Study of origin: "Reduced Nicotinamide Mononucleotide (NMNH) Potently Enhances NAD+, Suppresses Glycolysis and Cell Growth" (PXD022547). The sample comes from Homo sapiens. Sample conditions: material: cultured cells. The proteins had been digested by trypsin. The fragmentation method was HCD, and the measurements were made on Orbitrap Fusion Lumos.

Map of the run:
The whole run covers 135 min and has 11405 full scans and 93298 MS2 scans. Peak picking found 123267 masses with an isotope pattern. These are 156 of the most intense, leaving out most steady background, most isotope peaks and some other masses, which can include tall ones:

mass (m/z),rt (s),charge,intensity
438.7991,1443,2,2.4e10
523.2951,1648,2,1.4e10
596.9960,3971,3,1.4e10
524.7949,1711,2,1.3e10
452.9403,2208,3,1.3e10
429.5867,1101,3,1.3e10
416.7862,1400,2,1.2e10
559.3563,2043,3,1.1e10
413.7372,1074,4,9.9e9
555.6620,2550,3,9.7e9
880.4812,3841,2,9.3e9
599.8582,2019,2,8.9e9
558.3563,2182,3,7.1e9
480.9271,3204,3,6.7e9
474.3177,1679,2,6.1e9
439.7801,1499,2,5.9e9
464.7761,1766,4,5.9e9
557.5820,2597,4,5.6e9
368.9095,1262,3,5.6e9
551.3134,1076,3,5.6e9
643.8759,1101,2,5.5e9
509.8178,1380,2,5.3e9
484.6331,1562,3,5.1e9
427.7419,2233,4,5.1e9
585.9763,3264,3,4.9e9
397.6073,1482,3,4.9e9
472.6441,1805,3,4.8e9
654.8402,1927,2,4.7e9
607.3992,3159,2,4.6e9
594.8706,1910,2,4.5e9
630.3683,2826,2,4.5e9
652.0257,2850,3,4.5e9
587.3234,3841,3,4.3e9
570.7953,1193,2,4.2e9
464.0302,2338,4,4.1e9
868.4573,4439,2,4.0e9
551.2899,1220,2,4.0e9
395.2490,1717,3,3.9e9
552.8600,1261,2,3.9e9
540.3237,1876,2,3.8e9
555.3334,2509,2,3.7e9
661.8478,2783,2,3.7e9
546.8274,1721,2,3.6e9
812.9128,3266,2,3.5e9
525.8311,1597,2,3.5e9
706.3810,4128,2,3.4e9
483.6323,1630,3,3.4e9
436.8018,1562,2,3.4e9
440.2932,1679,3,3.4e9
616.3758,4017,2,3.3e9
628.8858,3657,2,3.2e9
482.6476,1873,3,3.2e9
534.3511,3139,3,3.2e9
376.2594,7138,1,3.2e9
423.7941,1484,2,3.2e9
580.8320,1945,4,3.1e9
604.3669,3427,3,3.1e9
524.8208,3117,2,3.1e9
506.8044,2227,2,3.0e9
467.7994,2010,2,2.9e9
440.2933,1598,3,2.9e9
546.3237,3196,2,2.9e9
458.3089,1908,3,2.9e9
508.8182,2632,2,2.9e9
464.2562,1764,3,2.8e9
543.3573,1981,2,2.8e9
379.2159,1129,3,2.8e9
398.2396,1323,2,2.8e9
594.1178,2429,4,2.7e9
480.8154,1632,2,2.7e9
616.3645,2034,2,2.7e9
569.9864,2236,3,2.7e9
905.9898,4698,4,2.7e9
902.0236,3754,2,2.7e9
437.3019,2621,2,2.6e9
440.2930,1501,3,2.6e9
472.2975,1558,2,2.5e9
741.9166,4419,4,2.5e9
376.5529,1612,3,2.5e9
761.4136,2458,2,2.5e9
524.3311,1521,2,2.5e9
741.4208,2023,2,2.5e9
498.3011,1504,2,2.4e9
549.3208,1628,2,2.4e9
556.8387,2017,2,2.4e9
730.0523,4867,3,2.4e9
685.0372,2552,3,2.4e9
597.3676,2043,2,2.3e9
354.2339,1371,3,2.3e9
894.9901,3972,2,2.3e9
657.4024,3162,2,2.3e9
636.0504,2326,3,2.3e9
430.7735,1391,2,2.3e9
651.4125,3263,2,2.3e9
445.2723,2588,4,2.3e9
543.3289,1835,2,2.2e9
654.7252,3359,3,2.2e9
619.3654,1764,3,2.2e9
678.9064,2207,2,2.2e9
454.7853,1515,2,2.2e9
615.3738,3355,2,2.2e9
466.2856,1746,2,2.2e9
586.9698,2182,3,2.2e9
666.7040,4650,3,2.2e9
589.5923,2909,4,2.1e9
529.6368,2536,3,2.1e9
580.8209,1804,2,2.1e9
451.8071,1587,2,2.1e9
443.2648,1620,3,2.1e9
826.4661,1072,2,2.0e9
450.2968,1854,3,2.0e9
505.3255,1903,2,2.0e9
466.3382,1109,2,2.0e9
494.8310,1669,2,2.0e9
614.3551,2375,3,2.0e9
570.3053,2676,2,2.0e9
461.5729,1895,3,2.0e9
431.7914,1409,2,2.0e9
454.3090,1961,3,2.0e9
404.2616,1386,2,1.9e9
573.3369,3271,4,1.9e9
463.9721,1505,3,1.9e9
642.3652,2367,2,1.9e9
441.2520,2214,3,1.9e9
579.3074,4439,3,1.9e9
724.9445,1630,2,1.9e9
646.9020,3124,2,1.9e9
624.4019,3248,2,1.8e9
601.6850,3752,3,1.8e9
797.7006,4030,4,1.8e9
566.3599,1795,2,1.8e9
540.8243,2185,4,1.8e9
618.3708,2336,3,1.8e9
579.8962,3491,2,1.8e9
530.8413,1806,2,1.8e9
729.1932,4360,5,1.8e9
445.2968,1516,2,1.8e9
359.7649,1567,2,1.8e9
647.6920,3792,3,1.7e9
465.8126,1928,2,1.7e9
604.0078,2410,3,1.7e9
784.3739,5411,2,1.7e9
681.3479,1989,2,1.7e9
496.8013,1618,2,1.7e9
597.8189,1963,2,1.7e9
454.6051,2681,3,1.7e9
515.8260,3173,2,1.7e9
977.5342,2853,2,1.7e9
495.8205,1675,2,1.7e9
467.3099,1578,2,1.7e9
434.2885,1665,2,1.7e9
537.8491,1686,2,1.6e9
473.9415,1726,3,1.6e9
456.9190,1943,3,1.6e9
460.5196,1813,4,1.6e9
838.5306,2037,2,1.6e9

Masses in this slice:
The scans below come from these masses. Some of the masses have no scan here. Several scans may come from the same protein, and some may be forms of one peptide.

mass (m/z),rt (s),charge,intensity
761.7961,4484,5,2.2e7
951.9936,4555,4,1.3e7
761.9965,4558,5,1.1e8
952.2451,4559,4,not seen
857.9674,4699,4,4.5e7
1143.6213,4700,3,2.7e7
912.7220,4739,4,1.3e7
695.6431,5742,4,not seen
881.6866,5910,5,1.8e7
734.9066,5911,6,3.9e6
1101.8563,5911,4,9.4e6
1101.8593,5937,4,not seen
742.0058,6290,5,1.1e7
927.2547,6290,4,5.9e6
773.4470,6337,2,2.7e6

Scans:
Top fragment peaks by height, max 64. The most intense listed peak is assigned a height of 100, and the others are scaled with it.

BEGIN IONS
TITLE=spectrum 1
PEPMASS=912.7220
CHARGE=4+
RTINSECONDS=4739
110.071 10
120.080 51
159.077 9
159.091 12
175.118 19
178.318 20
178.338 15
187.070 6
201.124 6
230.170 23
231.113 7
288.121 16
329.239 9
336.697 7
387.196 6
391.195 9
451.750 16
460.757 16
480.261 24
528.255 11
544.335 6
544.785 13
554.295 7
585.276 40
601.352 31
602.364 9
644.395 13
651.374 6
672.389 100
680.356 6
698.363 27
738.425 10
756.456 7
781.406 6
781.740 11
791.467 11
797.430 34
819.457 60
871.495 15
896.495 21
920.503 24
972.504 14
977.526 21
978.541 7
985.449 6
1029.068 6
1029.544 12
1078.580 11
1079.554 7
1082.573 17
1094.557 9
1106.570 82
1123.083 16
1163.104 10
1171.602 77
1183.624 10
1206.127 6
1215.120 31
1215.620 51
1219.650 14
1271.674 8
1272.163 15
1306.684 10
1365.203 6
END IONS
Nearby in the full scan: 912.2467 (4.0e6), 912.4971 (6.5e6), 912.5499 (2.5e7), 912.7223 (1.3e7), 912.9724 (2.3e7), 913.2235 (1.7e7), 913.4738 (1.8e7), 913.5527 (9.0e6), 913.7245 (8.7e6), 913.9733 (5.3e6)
Interpreted peaks: 110.071 is H immonium, 120.080 is F immonium, 159.077 is int TG, 159.091 is W immonium, 175.118 is y1, 187.070 is int GE, 201.124 is int IS, 230.170 is cleaved tag, 288.121 is int TGE, 329.239 is b1, 391.195 is y3, 528.255 is y4, 544.335 is b3, 585.276 is y5, 601.352 is b4, 644.395 is a5, 672.389 is b5, 680.356 is y6-H2O, 698.363 is y6, 781.406 is y19^3+, 781.740 is y19^3+ M+1, 791.467 is a6, 797.430 is y7, 819.457 is b6, 871.495 is int PGMIK[TMT6plex]D, 896.495 is y8, 920.503 is b7, 972.504 is y15^2+, 977.526 is b8, 1078.580 is a9, 1082.573 is y9, 1094.557 is y17^2+, 1106.570 is b9, 1123.083 is y18^2+, 1163.104 is y19-NH3^2+, 1171.602 is y19^2+, 1183.624 is y10, 1206.127 is y20-H2O^2+, 1215.120 is y20^2+, 1215.620 is y20^2+ M+1, 1219.650 is b10, 1271.674 is y21^2+, 1306.684 is b11
Best hit: [TMT6plex]-VTNGAFTGEISPGMIK[TMT6plex]DC[Carbamidomethyl]GATWVVLGHSER
Certainty: 99%
Could also be: none
Source protein: Triosephosphate isomerase (TPI1, P60174)

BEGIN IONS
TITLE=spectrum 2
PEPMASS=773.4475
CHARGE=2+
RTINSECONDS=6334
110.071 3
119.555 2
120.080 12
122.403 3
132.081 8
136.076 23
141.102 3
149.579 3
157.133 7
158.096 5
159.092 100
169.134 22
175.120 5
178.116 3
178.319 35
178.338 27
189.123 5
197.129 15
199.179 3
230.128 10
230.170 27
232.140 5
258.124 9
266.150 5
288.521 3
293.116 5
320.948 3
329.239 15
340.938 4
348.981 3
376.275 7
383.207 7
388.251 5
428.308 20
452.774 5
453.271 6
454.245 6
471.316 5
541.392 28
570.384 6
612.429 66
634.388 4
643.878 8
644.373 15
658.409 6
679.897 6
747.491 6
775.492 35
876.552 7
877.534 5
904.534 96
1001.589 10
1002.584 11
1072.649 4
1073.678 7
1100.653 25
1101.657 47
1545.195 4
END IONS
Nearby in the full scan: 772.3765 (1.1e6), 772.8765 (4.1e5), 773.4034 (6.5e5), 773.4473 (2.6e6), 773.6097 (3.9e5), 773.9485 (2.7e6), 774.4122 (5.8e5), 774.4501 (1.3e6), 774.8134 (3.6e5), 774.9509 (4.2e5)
Interpreted peaks: 136.076 is Y immonium, 159.092 is W immonium, 169.134 is int PV-CO, 189.123 is y2, 197.129 is int PV, 230.128 is int WA-CO, 230.170 is cleaved tag, 258.124 is int WA, 293.116 is int YE, 329.239 is b1, 383.207 is int PVW, 428.308 is b2, 454.245 is int PVWA, 541.392 is b3, 612.429 is b4, 775.492 is b5, 904.534 is b6, 1001.589 is b7, 1002.584 is b7 M+1, 1100.653 is b8
Best hit: [TMT6plex]-VVLAYEPVWAIG
Certainty: 99%
Could also be: none
Source protein: Triosephosphate isomerase (TPI1, P60174)

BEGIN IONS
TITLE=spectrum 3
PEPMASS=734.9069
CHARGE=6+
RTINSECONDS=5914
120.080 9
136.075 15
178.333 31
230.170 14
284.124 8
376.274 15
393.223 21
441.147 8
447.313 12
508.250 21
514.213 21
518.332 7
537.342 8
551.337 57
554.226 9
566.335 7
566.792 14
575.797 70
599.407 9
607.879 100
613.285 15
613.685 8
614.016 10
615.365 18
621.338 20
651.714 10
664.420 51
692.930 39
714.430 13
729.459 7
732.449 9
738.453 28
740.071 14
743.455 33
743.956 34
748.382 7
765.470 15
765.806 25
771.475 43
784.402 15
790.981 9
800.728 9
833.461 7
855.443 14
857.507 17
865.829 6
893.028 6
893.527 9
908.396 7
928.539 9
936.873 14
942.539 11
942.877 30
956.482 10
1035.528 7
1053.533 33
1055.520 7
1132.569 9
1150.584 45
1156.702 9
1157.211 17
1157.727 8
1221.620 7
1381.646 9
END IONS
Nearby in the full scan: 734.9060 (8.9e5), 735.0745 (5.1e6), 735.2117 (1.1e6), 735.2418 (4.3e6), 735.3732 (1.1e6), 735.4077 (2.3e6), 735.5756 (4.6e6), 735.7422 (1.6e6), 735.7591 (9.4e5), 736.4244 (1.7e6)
Interpreted peaks: 120.080 is F immonium, 136.075 is Y immonium, 230.170 is cleaved tag, 284.124 is int PAD, 393.223 is y3, 508.250 is y4, 514.213 is int PADTE, 551.337 is b6^2+, 566.792 is y10-H2O^2+, 575.797 is y10^2+, 599.407 is int AAK[TMT6plex]V, 607.879 is b7^2+, 613.285 is int PADTEV, 615.365 is int N[Deamidated]AAK[TMT6plex], 621.338 is y5, 664.420 is b8^2+, 692.930 is b9^2+, 738.453 is b15^3+, 743.455 is b10^2+, 743.956 is b10^2+ M+1, 771.475 is b16^3+, 784.402 is y6, 790.981 is b11-H2O^2+, 855.443 is y7, 857.507 is b12^2+, 893.028 is b13^2+, 893.527 is b13^2+ M+1, 928.539 is b14^2+, 942.539 is b21^3+, 942.877 is b21^3+ M+1, 956.482 is y8, 1035.528 is y9-H2O, 1053.533 is y9, 1132.569 is y10-H2O, 1150.584 is y10, 1156.702 is b16^2+, 1157.211 is b16^2+ M+1, 1221.620 is y11, 1381.646 is y12
Best hit: [TMT6plex]-K[TMT6plex]QSLGELIGTLN[Deamidated]AAK[TMT6plex]VPADTEVVC[Carbamidomethyl]APPTAYIDFAR
Certainty: 95%
Could also be: none
Source protein: Triosephosphate isomerase (TPI1, P60174)

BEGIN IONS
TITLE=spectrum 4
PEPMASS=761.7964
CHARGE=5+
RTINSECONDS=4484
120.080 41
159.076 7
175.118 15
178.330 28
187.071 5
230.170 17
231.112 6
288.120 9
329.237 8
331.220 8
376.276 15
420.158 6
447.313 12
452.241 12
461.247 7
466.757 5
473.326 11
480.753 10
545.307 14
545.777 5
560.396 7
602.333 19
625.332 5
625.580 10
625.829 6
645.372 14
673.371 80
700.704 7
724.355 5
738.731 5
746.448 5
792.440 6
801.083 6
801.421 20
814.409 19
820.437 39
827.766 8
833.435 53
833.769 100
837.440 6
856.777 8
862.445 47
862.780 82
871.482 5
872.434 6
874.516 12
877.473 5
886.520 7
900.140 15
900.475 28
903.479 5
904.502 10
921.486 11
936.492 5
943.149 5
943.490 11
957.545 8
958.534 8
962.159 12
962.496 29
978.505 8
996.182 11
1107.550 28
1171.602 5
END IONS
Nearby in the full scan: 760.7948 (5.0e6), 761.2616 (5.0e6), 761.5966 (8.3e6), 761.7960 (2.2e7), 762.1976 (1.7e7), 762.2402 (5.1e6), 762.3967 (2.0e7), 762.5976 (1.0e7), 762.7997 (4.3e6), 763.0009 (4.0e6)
Interpreted peaks: 120.080 is F immonium, 159.076 is int TG, 175.118 is y1, 187.071 is int GE, 230.170 is cleaved tag, 288.120 is int TGE, 329.237 is b1, 331.220 is y2, 545.307 is b3, 602.333 is b4, 645.372 is a5, 673.371 is b5, 700.704 is y16^3+, 792.440 is a6, 801.083 is y19^3+, 814.409 is y14^2+, 820.437 is b6, 833.435 is y20^3+, 833.769 is y20^3+ M+1, 862.445 is y21^3+, 862.780 is y21^3+ M+1, 871.482 is int PGMIK[TMT6plex]D, 900.140 is y22^3+, 900.475 is y22^3+ M+1, 903.479 is b7-H2O, 921.486 is b7, 936.492 is y8-NH3, 943.149 is y23^3+, 943.490 is y23^3+ M+1, 962.159 is y24^3+, 962.496 is y24^3+ M+1, 978.505 is b8, 1107.550 is b9
Best hit: [TMT6plex]-VTN[Deamidated]GAFTGEISPGMIK[TMT6plex]DC[Carbamidomethyl]GATWVVLGHSERR
Certainty: 98%
Could also be: none
Source protein: Triosephosphate isomerase (TPI1, P60174)

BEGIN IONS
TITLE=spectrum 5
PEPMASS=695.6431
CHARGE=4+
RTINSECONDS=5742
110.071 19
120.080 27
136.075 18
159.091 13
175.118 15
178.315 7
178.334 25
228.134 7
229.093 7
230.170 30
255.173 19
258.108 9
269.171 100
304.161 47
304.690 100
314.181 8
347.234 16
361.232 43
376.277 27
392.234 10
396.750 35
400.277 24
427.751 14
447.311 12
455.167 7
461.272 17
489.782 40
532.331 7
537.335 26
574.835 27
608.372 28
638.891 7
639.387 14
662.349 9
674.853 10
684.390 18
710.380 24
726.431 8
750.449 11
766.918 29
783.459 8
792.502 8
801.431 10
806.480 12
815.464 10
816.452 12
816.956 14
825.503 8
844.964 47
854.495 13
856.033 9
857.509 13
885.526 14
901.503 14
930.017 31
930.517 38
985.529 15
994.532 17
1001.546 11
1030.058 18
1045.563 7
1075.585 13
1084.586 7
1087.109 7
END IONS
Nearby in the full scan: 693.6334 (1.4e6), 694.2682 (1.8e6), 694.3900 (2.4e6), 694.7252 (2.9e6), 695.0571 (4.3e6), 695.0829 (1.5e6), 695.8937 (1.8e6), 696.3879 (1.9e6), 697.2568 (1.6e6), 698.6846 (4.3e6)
Interpreted peaks: 110.071 is H immonium, 175.118 is y1, 228.134 is int GLG, 230.170 is cleaved tag, 258.108 is int AEG, 269.171 is b3^2+, 304.161 is y2, 304.690 is b4^2+, 361.232 is b5^2+, 396.750 is b6^2+, 400.277 is b2, 461.272 is b7^2+, 489.782 is b8^2+, 537.335 is b3, 574.835 is b10^2+, 608.372 is b4, 674.853 is y9^2+, 710.380 is y10^2+, 766.918 is y11^2+, 816.452 is y12^2+, 816.956 is y12^2+ M+1, 844.964 is y13^2+, 901.503 is y14^2+, 930.017 is y15^2+, 930.517 is y15^2+ M+1, 985.529 is y16-H2O^2+, 994.532 is y16^2+, 1001.546 is y6-NH3, 1030.058 is y17^2+, 1075.585 is y7
Best hit: [TMT6plex]-VAHALAEGLGVIAC[Carbamidomethyl]IGEK[TMT6plex]LDER
Certainty: 99%
Could also be: none
Source protein: Triosephosphate isomerase (TPI1, P60174)

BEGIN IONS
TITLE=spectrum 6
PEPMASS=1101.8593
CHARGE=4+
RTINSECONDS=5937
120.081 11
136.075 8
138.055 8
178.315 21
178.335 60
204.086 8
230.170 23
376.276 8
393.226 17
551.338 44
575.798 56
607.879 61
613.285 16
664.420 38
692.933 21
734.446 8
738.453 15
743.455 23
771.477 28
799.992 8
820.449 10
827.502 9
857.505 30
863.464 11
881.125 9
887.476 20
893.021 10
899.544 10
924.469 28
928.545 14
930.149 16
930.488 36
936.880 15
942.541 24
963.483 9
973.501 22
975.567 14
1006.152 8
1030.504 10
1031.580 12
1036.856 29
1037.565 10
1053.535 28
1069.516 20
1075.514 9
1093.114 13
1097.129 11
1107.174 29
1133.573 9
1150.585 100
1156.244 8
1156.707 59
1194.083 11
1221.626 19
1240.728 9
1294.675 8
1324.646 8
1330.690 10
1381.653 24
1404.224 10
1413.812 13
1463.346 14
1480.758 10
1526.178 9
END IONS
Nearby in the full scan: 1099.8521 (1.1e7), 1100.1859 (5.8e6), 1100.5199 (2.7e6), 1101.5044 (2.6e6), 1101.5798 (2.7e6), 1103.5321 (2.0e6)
Same neutral mass as scan 3, in a different charge state and at about the same time. Shared peaks include scan 3's b16^3+, b21^3+, y3, y9, y10, y10^2+, y11 and y12.
Interpreted peaks: 120.081 is F immonium, 136.075 is Y immonium, 230.170 is cleaved tag, 393.226 is y3, 551.338 is b6^2+, 575.798 is y10^2+, 607.879 is b7^2+, 613.285 is int PADTEV, 664.420 is b8^2+, 692.933 is b9^2+, 734.446 is b10-H2O^2+, 738.453 is b15^3+, 743.455 is b10^2+, 771.477 is b16^3+, 799.992 is b11^2+, 827.502 is b18^3+, 857.505 is b12^2+, 893.021 is b13^2+, 928.545 is b14^2+, 942.541 is b21^3+, 975.567 is b22^3+, 1053.535 is y9, 1107.174 is b15^2+, 1133.573 is y10-NH3, 1150.585 is y10, 1156.707 is b16^2+, 1221.626 is y11, 1381.653 is y12
Best hit: [TMT6plex]-K[TMT6plex]QSLGELIGTLN[Deamidated]AAK[TMT6plex]VPADTEVVC[Carbamidomethyl]APPTAYIDFAR
Certainty: 98%
Could also be: none
Source protein: Triosephosphate isomerase (TPI1, P60174)

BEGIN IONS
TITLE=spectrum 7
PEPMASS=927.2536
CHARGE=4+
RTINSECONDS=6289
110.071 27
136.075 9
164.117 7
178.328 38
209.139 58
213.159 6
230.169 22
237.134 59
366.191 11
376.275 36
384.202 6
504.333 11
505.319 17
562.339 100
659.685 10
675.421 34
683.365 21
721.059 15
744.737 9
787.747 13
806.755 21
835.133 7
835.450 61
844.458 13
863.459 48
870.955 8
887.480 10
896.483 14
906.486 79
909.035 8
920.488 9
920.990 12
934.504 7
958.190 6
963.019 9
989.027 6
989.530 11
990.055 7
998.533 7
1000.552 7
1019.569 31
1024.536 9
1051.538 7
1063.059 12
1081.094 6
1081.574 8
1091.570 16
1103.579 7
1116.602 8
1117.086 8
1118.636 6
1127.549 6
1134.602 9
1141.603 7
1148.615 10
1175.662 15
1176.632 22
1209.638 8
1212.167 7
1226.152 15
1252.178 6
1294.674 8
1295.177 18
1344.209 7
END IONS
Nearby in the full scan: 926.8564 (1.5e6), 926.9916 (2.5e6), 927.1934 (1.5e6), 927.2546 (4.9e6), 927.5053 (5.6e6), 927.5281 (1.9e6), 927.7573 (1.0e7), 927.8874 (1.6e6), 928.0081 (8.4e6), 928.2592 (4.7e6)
Interpreted peaks: 110.071 is H immonium, 209.139 is a2, 213.159 is int VI, 230.169 is cleaved tag, 237.134 is b2, 366.191 is b3-H2O, 376.275 is y1, 384.202 is b3, 505.319 is y2, 562.339 is y3, 659.685 is b16^3+, 675.421 is y4, 683.365 is b17^3+, 721.059 is b18^3+, 744.737 is b19^3+, 787.747 is b20^3+, 806.755 is b21^3+, 835.450 is y5, 844.458 is b22^3+, 863.459 is b23^3+, 896.483 is b24^3+, 906.486 is y6, 920.488 is b15^2+, 920.990 is b15^2+ M+1, 989.027 is b16^2+, 989.530 is b16^2+ M+1, 1019.569 is y7, 1024.536 is b17^2+, 1081.094 is b18^2+, 1116.602 is b19^2+, 1118.636 is y8, 1127.549 is b10, 1175.662 is y9, 1209.638 is b21^2+, 1294.674 is b23^2+, 1295.177 is b23^2+ M+1, 1344.209 is b24^2+
Best hit: HVFGESDELIGQK[TMT6plex]VAHALAEGLGVIAC[Carbamidomethyl]IGEK[TMT6plex]
Certainty: 99%
Could also be: none
Source protein: Triosephosphate isomerase (TPI1, P60174)

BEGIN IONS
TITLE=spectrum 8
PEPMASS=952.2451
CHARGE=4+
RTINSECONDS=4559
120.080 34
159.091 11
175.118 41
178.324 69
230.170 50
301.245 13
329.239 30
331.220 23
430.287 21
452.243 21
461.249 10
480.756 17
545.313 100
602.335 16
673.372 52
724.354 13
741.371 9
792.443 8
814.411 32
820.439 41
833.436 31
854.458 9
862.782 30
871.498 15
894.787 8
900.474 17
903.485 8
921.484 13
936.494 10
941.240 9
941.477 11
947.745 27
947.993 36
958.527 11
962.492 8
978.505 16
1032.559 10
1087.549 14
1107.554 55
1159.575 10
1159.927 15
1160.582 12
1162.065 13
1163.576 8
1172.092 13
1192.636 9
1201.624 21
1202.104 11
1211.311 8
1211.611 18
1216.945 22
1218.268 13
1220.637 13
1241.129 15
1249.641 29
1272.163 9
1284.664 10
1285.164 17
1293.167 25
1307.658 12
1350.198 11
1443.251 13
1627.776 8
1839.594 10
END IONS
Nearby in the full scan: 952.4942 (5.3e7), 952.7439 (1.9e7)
Interpreted peaks: 120.080 is F immonium, 159.091 is W immonium, 175.118 is y1, 230.170 is cleaved tag, 301.245 is a1, 329.239 is b1, 331.220 is y2, 430.287 is b2, 545.313 is b3, 602.335 is b4, 673.372 is b5, 724.354 is y6-NH3, 741.371 is y6, 792.443 is a6, 814.411 is y14^2+, 820.439 is b6, 833.436 is y20^3+, 854.458 is y7, 903.485 is b7-H2O, 921.484 is b7, 936.494 is y8-NH3, 947.745 is prec-NH3^4+, 947.993 is prec-NH3^4+ M+1, 978.505 is b8, 1087.549 is y28^3+, 1107.554 is b9, 1159.575 is y30^3+, 1160.582 is b18-H2O^2+, 1192.636 is a10, 1220.637 is b10, 1241.129 is y20-NH3^2+, 1249.641 is y20^2+, 1284.664 is y21-NH3^2+, 1285.164 is y21-NH3^2+ M+1, 1293.167 is y21^2+, 1307.658 is b11
Best hit: [TMT6plex]-VTN[Deamidated]GAFTGEISPGMIK[TMT6plex]DC[Carbamidomethyl]GATWVVLGHSERR isolated at M+1
Certainty: 90%
Could also be: none
Source protein: Triosephosphate isomerase (TPI1, P60174)

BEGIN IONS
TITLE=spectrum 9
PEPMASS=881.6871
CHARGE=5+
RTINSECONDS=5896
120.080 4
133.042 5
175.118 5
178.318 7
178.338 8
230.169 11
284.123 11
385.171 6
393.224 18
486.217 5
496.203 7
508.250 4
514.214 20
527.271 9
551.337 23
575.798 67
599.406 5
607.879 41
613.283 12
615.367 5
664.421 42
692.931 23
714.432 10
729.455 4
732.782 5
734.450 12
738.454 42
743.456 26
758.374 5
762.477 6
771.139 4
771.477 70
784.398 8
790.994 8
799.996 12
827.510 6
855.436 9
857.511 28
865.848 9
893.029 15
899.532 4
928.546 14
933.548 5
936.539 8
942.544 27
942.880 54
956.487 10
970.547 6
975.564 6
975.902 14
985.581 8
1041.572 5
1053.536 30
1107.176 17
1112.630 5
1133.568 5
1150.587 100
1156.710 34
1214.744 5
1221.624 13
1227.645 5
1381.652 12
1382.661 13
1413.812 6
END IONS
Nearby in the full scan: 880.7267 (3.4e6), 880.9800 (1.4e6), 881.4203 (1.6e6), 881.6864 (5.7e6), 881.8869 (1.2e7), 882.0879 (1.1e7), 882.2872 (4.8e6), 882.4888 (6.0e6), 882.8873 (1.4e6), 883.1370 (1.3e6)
The same neutral mass as scan 3, at another charge and at about the same time. Recurring here: that scan's y6, y7, y8, y9, y10, y10^2+, y11 and y12.
Interpreted peaks: 120.080 is F immonium, 133.042 is C(cam) immonium, 175.118 is y1, 230.169 is cleaved tag, 284.123 is int PAD, 385.171 is int PADT, 393.224 is y3, 508.250 is y4, 514.214 is int PADTE, 527.271 is y9^2+, 551.337 is b6^2+, 575.798 is y10^2+, 599.406 is int AAK[TMT6plex]V, 607.879 is b7^2+, 613.283 is int PADTEV, 615.367 is int N[Deamidated]AAK[TMT6plex], 664.421 is b8^2+, 692.931 is b9^2+, 734.450 is b10-H2O^2+, 738.454 is b15^3+, 743.456 is b10^2+, 771.477 is b16^3+, 784.398 is y6, 790.994 is b11-H2O^2+, 799.996 is b11^2+, 827.510 is b18^3+, 855.436 is y7, 857.511 is b12^2+, 865.848 is b19^3+, 893.029 is b13^2+, 899.532 is b20^3+, 928.546 is b14^2+, 942.544 is b21^3+, 942.880 is b21^3+ M+1, 956.487 is y8, 975.564 is b22^3+, 975.902 is b22^3+ M+1, 1053.536 is y9, 1107.176 is b15^2+, 1133.568 is y10-NH3, 1150.587 is y10, 1156.710 is b16^2+, 1214.744 is b7, 1221.624 is y11, 1381.652 is y12, 1382.661 is y12 M+1
Best hit: [TMT6plex]-K[TMT6plex]QSLGELIGTLN[Deamidated]AAK[TMT6plex]VPADTEVVC[Carbamidomethyl]APPTAYIDFAR
Certainty: 98%
Could also be: none
Source protein: Triosephosphate isomerase (TPI1, P60174)

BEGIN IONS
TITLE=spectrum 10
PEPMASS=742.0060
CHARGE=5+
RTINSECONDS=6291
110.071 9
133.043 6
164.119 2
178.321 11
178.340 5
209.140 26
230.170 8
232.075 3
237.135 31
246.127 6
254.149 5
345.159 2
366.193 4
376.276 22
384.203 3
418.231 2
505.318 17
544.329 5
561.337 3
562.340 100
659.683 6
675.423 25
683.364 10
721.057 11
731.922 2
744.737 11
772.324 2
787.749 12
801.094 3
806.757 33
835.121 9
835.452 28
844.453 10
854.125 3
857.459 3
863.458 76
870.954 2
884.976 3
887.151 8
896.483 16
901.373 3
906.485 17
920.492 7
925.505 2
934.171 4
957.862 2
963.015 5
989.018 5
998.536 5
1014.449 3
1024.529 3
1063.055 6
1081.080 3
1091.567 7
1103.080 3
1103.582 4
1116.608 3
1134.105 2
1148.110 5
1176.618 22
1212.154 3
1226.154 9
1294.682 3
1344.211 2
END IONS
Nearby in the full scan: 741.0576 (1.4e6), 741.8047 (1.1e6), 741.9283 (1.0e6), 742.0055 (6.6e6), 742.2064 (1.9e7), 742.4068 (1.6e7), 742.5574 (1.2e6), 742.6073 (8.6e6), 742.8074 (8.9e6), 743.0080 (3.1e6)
Same neutral mass as scan 7, in a different charge state and at about the same time. Shared peaks include scan 7's b24^2+, b24^3+, y1, y2, y3, y4, y5 and y6.
Interpreted peaks: 110.071 is H immonium, 133.043 is C(cam) immonium, 209.140 is a2, 230.170 is cleaved tag, 232.075 is int AC[Carbamidomethyl], 237.135 is b2, 345.159 is int IAC[Carbamidomethyl], 366.193 is b3-H2O, 376.276 is y1, 384.203 is b3, 418.231 is y5^2+, 505.318 is y2, 544.329 is y3-H2O, 562.340 is y3, 659.683 is b16^3+, 675.423 is y4, 683.364 is b17^3+, 721.057 is b18^3+, 744.737 is b19^3+, 772.324 is b7, 787.749 is b20^3+, 806.757 is b21^3+, 835.452 is y5, 844.453 is b22^3+, 863.458 is b23^3+, 884.976 is b14^2+, 896.483 is b24^3+, 901.373 is b8, 906.485 is y6, 920.492 is b15^2+, 925.505 is y16-NH3^2+, 934.171 is b25^3+, 957.862 is b26^3+, 989.018 is b16^2+, 1014.449 is b9, 1024.529 is b17^2+, 1081.080 is b18^2+, 1116.608 is b19^2+, 1294.682 is b23^2+, 1344.211 is b24^2+
Best hit: HVFGESDELIGQK[TMT6plex]VAHALAEGLGVIAC[Carbamidomethyl]IGEK[TMT6plex]
Certainty: 99%
Could also be: none
Source protein: Triosephosphate isomerase (TPI1, P60174)

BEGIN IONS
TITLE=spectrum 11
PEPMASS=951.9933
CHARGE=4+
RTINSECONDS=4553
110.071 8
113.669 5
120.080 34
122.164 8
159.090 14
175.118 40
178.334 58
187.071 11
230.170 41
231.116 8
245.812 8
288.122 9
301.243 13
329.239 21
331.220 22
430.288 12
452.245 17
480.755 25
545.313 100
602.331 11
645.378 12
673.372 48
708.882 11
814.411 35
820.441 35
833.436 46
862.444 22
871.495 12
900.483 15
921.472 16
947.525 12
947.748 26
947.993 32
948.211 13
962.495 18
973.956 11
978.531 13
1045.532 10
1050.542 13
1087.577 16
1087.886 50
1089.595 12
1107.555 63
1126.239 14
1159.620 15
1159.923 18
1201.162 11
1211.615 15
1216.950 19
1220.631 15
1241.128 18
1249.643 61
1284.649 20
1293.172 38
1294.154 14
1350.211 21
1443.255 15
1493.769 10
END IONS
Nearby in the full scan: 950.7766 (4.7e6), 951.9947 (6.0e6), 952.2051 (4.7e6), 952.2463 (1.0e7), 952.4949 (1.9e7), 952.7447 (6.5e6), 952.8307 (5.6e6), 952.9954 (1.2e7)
The same neutral mass as scan 4, in a different charge state. Shared peaks include that scan's b6, b7, b9, y1, y2, y14^2+, y20^3+ and y21^3+.
Interpreted peaks: 110.071 is H immonium, 120.080 is F immonium, 159.090 is W immonium, 175.118 is y1, 187.071 is int GE, 230.170 is cleaved tag, 301.243 is a1, 329.239 is b1, 331.220 is y2, 430.288 is b2, 545.313 is b3, 602.331 is b4, 645.378 is a5, 673.372 is b5, 814.411 is y14^2+, 820.441 is b6, 833.436 is y20^3+, 862.444 is y21^3+, 871.495 is int PGMIK[TMT6plex]D, 921.472 is b7, 947.748 is prec-NH3^4+, 947.993 is prec-NH3^4+ M+1, 1050.542 is y16^2+, 1087.577 is y28^3+, 1089.595 is b17^2+, 1107.555 is b9, 1220.631 is b10, 1241.128 is y20-NH3^2+, 1249.643 is y20^2+, 1284.649 is y21-NH3^2+, 1293.172 is y21^2+
Best hit: [TMT6plex]-VTN[Deamidated]GAFTGEISPGMIK[TMT6plex]DC[Carbamidomethyl]GATWVVLGHSERR
Certainty: 90%
Could also be: none
Source protein: Triosephosphate isomerase (TPI1, P60174)

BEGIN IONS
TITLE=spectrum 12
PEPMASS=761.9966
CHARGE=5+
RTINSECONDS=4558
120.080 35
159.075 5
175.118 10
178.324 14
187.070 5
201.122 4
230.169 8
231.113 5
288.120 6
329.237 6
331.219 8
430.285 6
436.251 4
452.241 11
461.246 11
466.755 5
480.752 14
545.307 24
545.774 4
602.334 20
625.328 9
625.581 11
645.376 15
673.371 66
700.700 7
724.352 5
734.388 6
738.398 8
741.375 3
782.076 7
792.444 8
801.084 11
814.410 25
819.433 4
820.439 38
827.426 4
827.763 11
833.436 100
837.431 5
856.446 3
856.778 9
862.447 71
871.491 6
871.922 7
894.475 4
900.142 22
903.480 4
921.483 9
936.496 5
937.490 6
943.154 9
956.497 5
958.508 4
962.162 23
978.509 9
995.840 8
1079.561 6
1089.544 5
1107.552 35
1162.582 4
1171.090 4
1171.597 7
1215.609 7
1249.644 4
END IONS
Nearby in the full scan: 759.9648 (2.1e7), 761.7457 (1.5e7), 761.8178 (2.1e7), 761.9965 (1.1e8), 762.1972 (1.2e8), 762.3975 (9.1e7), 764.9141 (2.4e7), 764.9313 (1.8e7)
Interpreted peaks: 120.080 is F immonium, 159.075 is int TG, 175.118 is y1, 187.070 is int GE, 201.122 is int IS, 230.169 is cleaved tag, 288.120 is int TGE, 329.237 is b1, 331.219 is y2, 430.285 is b2, 545.307 is b3, 602.334 is b4, 645.376 is a5, 673.371 is b5, 700.700 is y16^3+, 724.352 is y6-NH3, 734.388 is y13^2+, 738.398 is y17^3+, 741.375 is y6, 782.076 is y18^3+, 792.444 is a6, 801.084 is y19^3+, 814.410 is y14^2+, 820.439 is b6, 833.436 is y20^3+, 837.431 is y7-NH3, 862.447 is y21^3+, 871.491 is int PGMIK[TMT6plex]D, 871.922 is y15^2+, 900.142 is y22^3+, 903.480 is b7-H2O, 921.483 is b7, 936.496 is y8-NH3, 943.154 is y23^3+, 962.162 is y24^3+, 978.509 is b8, 995.840 is y25^3+, 1079.561 is a9, 1089.544 is b9-H2O, 1107.552 is b9, 1249.644 is y20^2+
Best hit: [TMT6plex]-VTN[Deamidated]GAFTGEISPGMIK[TMT6plex]DC[Carbamidomethyl]GATWVVLGHSERR isolated at M+1
Certainty: 90%
Could also be: none
Source protein: Triosephosphate isomerase (TPI1, P60174)

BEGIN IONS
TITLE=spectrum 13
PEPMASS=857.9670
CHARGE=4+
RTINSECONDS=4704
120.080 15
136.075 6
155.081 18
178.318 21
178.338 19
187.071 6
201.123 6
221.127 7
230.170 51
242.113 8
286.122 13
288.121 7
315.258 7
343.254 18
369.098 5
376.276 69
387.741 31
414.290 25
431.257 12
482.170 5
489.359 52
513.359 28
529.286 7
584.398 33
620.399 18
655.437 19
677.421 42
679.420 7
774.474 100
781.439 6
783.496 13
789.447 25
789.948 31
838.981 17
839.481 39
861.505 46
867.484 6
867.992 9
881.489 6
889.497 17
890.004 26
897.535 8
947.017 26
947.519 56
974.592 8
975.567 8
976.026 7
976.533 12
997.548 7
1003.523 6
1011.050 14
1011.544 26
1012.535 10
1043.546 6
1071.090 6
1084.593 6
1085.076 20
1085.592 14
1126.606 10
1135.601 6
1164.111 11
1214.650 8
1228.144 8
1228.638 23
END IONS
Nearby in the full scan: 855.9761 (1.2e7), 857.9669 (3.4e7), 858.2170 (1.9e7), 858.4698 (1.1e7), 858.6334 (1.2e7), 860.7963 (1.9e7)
Interpreted peaks: 120.080 is F immonium, 136.075 is Y immonium, 155.081 is int PG, 187.071 is int GE, 201.123 is int VT, 230.170 is cleaved tag, 242.113 is int SPG, 286.122 is int PGM, 288.121 is int TGE, 315.258 is a1, 343.254 is b1, 376.276 is y1, 387.741 is y5^2+, 414.290 is b2, 431.257 is y6^2+, 489.359 is y2, 513.359 is b3, 584.398 is b4, 620.399 is y3, 655.437 is b5, 677.421 is y4, 774.474 is y5, 783.496 is b6, 789.447 is b10^2+, 789.948 is b10^2+ M+1, 838.981 is b11^2+, 861.505 is y6, 889.497 is b12^2+, 890.004 is b12^2+ M+1, 897.535 is b7, 947.017 is b13^2+, 947.519 is b13^2+ M+1, 974.592 is y7, 1011.050 is b15^2+, 1011.544 is b15^2+ M+1, 1228.144 is b19^2+, 1228.638 is b19^2+ M+1
Best hit: [TMT6plex]-IAVAAQNC[Carbamidomethyl]YK[TMT6plex]VTN[Deamidated]GAFTGEISPGMIK[TMT6plex]
Certainty: 95%
Could also be: none
Source protein: Triosephosphate isomerase (TPI1, P60174)

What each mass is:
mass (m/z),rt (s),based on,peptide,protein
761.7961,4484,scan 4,[TMT6plex]-VTN[Deamidated]GAFTGEISPGMIK[TMT6plex]DC[Carbamidomethyl]GATWVVLGHSERR,TPI1
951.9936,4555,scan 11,[TMT6plex]-VTN[Deamidated]GAFTGEISPGMIK[TMT6plex]DC[Carbamidomethyl]GATWVVLGHSERR,TPI1
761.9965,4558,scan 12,[TMT6plex]-VTN[Deamidated]GAFTGEISPGMIK[TMT6plex]DC[Carbamidomethyl]GATWVVLGHSERR isolated at M+1,TPI1
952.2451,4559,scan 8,[TMT6plex]-VTN[Deamidated]GAFTGEISPGMIK[TMT6plex]DC[Carbamidomethyl]GATWVVLGHSERR isolated at M+1,TPI1
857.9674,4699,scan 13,[TMT6plex]-IAVAAQNC[Carbamidomethyl]YK[TMT6plex]VTN[Deamidated]GAFTGEISPGMIK[TMT6plex],TPI1
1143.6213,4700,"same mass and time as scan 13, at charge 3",[TMT6plex]-IAVAAQNC[Carbamidomethyl]YK[TMT6plex]VTN[Deamidated]GAFTGEISPGMIK[TMT6plex],TPI1
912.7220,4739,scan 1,[TMT6plex]-VTNGAFTGEISPGMIK[TMT6plex]DC[Carbamidomethyl]GATWVVLGHSER,TPI1
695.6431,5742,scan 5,[TMT6plex]-VAHALAEGLGVIAC[Carbamidomethyl]IGEK[TMT6plex]LDER,TPI1
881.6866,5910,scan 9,[TMT6plex]-K[TMT6plex]QSLGELIGTLN[Deamidated]AAK[TMT6plex]VPADTEVVC[Carbamidomethyl]APPTAYIDFAR,TPI1
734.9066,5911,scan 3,[TMT6plex]-K[TMT6plex]QSLGELIGTLN[Deamidated]AAK[TMT6plex]VPADTEVVC[Carbamidomethyl]APPTAYIDFAR,TPI1
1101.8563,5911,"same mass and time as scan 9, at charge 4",[TMT6plex]-K[TMT6plex]QSLGELIGTLN[Deamidated]AAK[TMT6plex]VPADTEVVC[Carbamidomethyl]APPTAYIDFAR,TPI1
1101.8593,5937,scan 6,[TMT6plex]-K[TMT6plex]QSLGELIGTLN[Deamidated]AAK[TMT6plex]VPADTEVVC[Carbamidomethyl]APPTAYIDFAR,TPI1
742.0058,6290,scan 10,HVFGESDELIGQK[TMT6plex]VAHALAEGLGVIAC[Carbamidomethyl]IGEK[TMT6plex],TPI1
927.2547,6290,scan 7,HVFGESDELIGQK[TMT6plex]VAHALAEGLGVIAC[Carbamidomethyl]IGEK[TMT6plex],TPI1
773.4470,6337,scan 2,[TMT6plex]-VVLAYEPVWAIG,TPI1

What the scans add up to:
- Scans 1, 2, 3, 4, 5, 6, 7, 8, 9, 10, 11, 12 and 13: 7 peptides of Triosephosphate isomerase (TPI1, P60174). These scans cover residues 19-53, 60-135 and 161-172 of its 249 residues.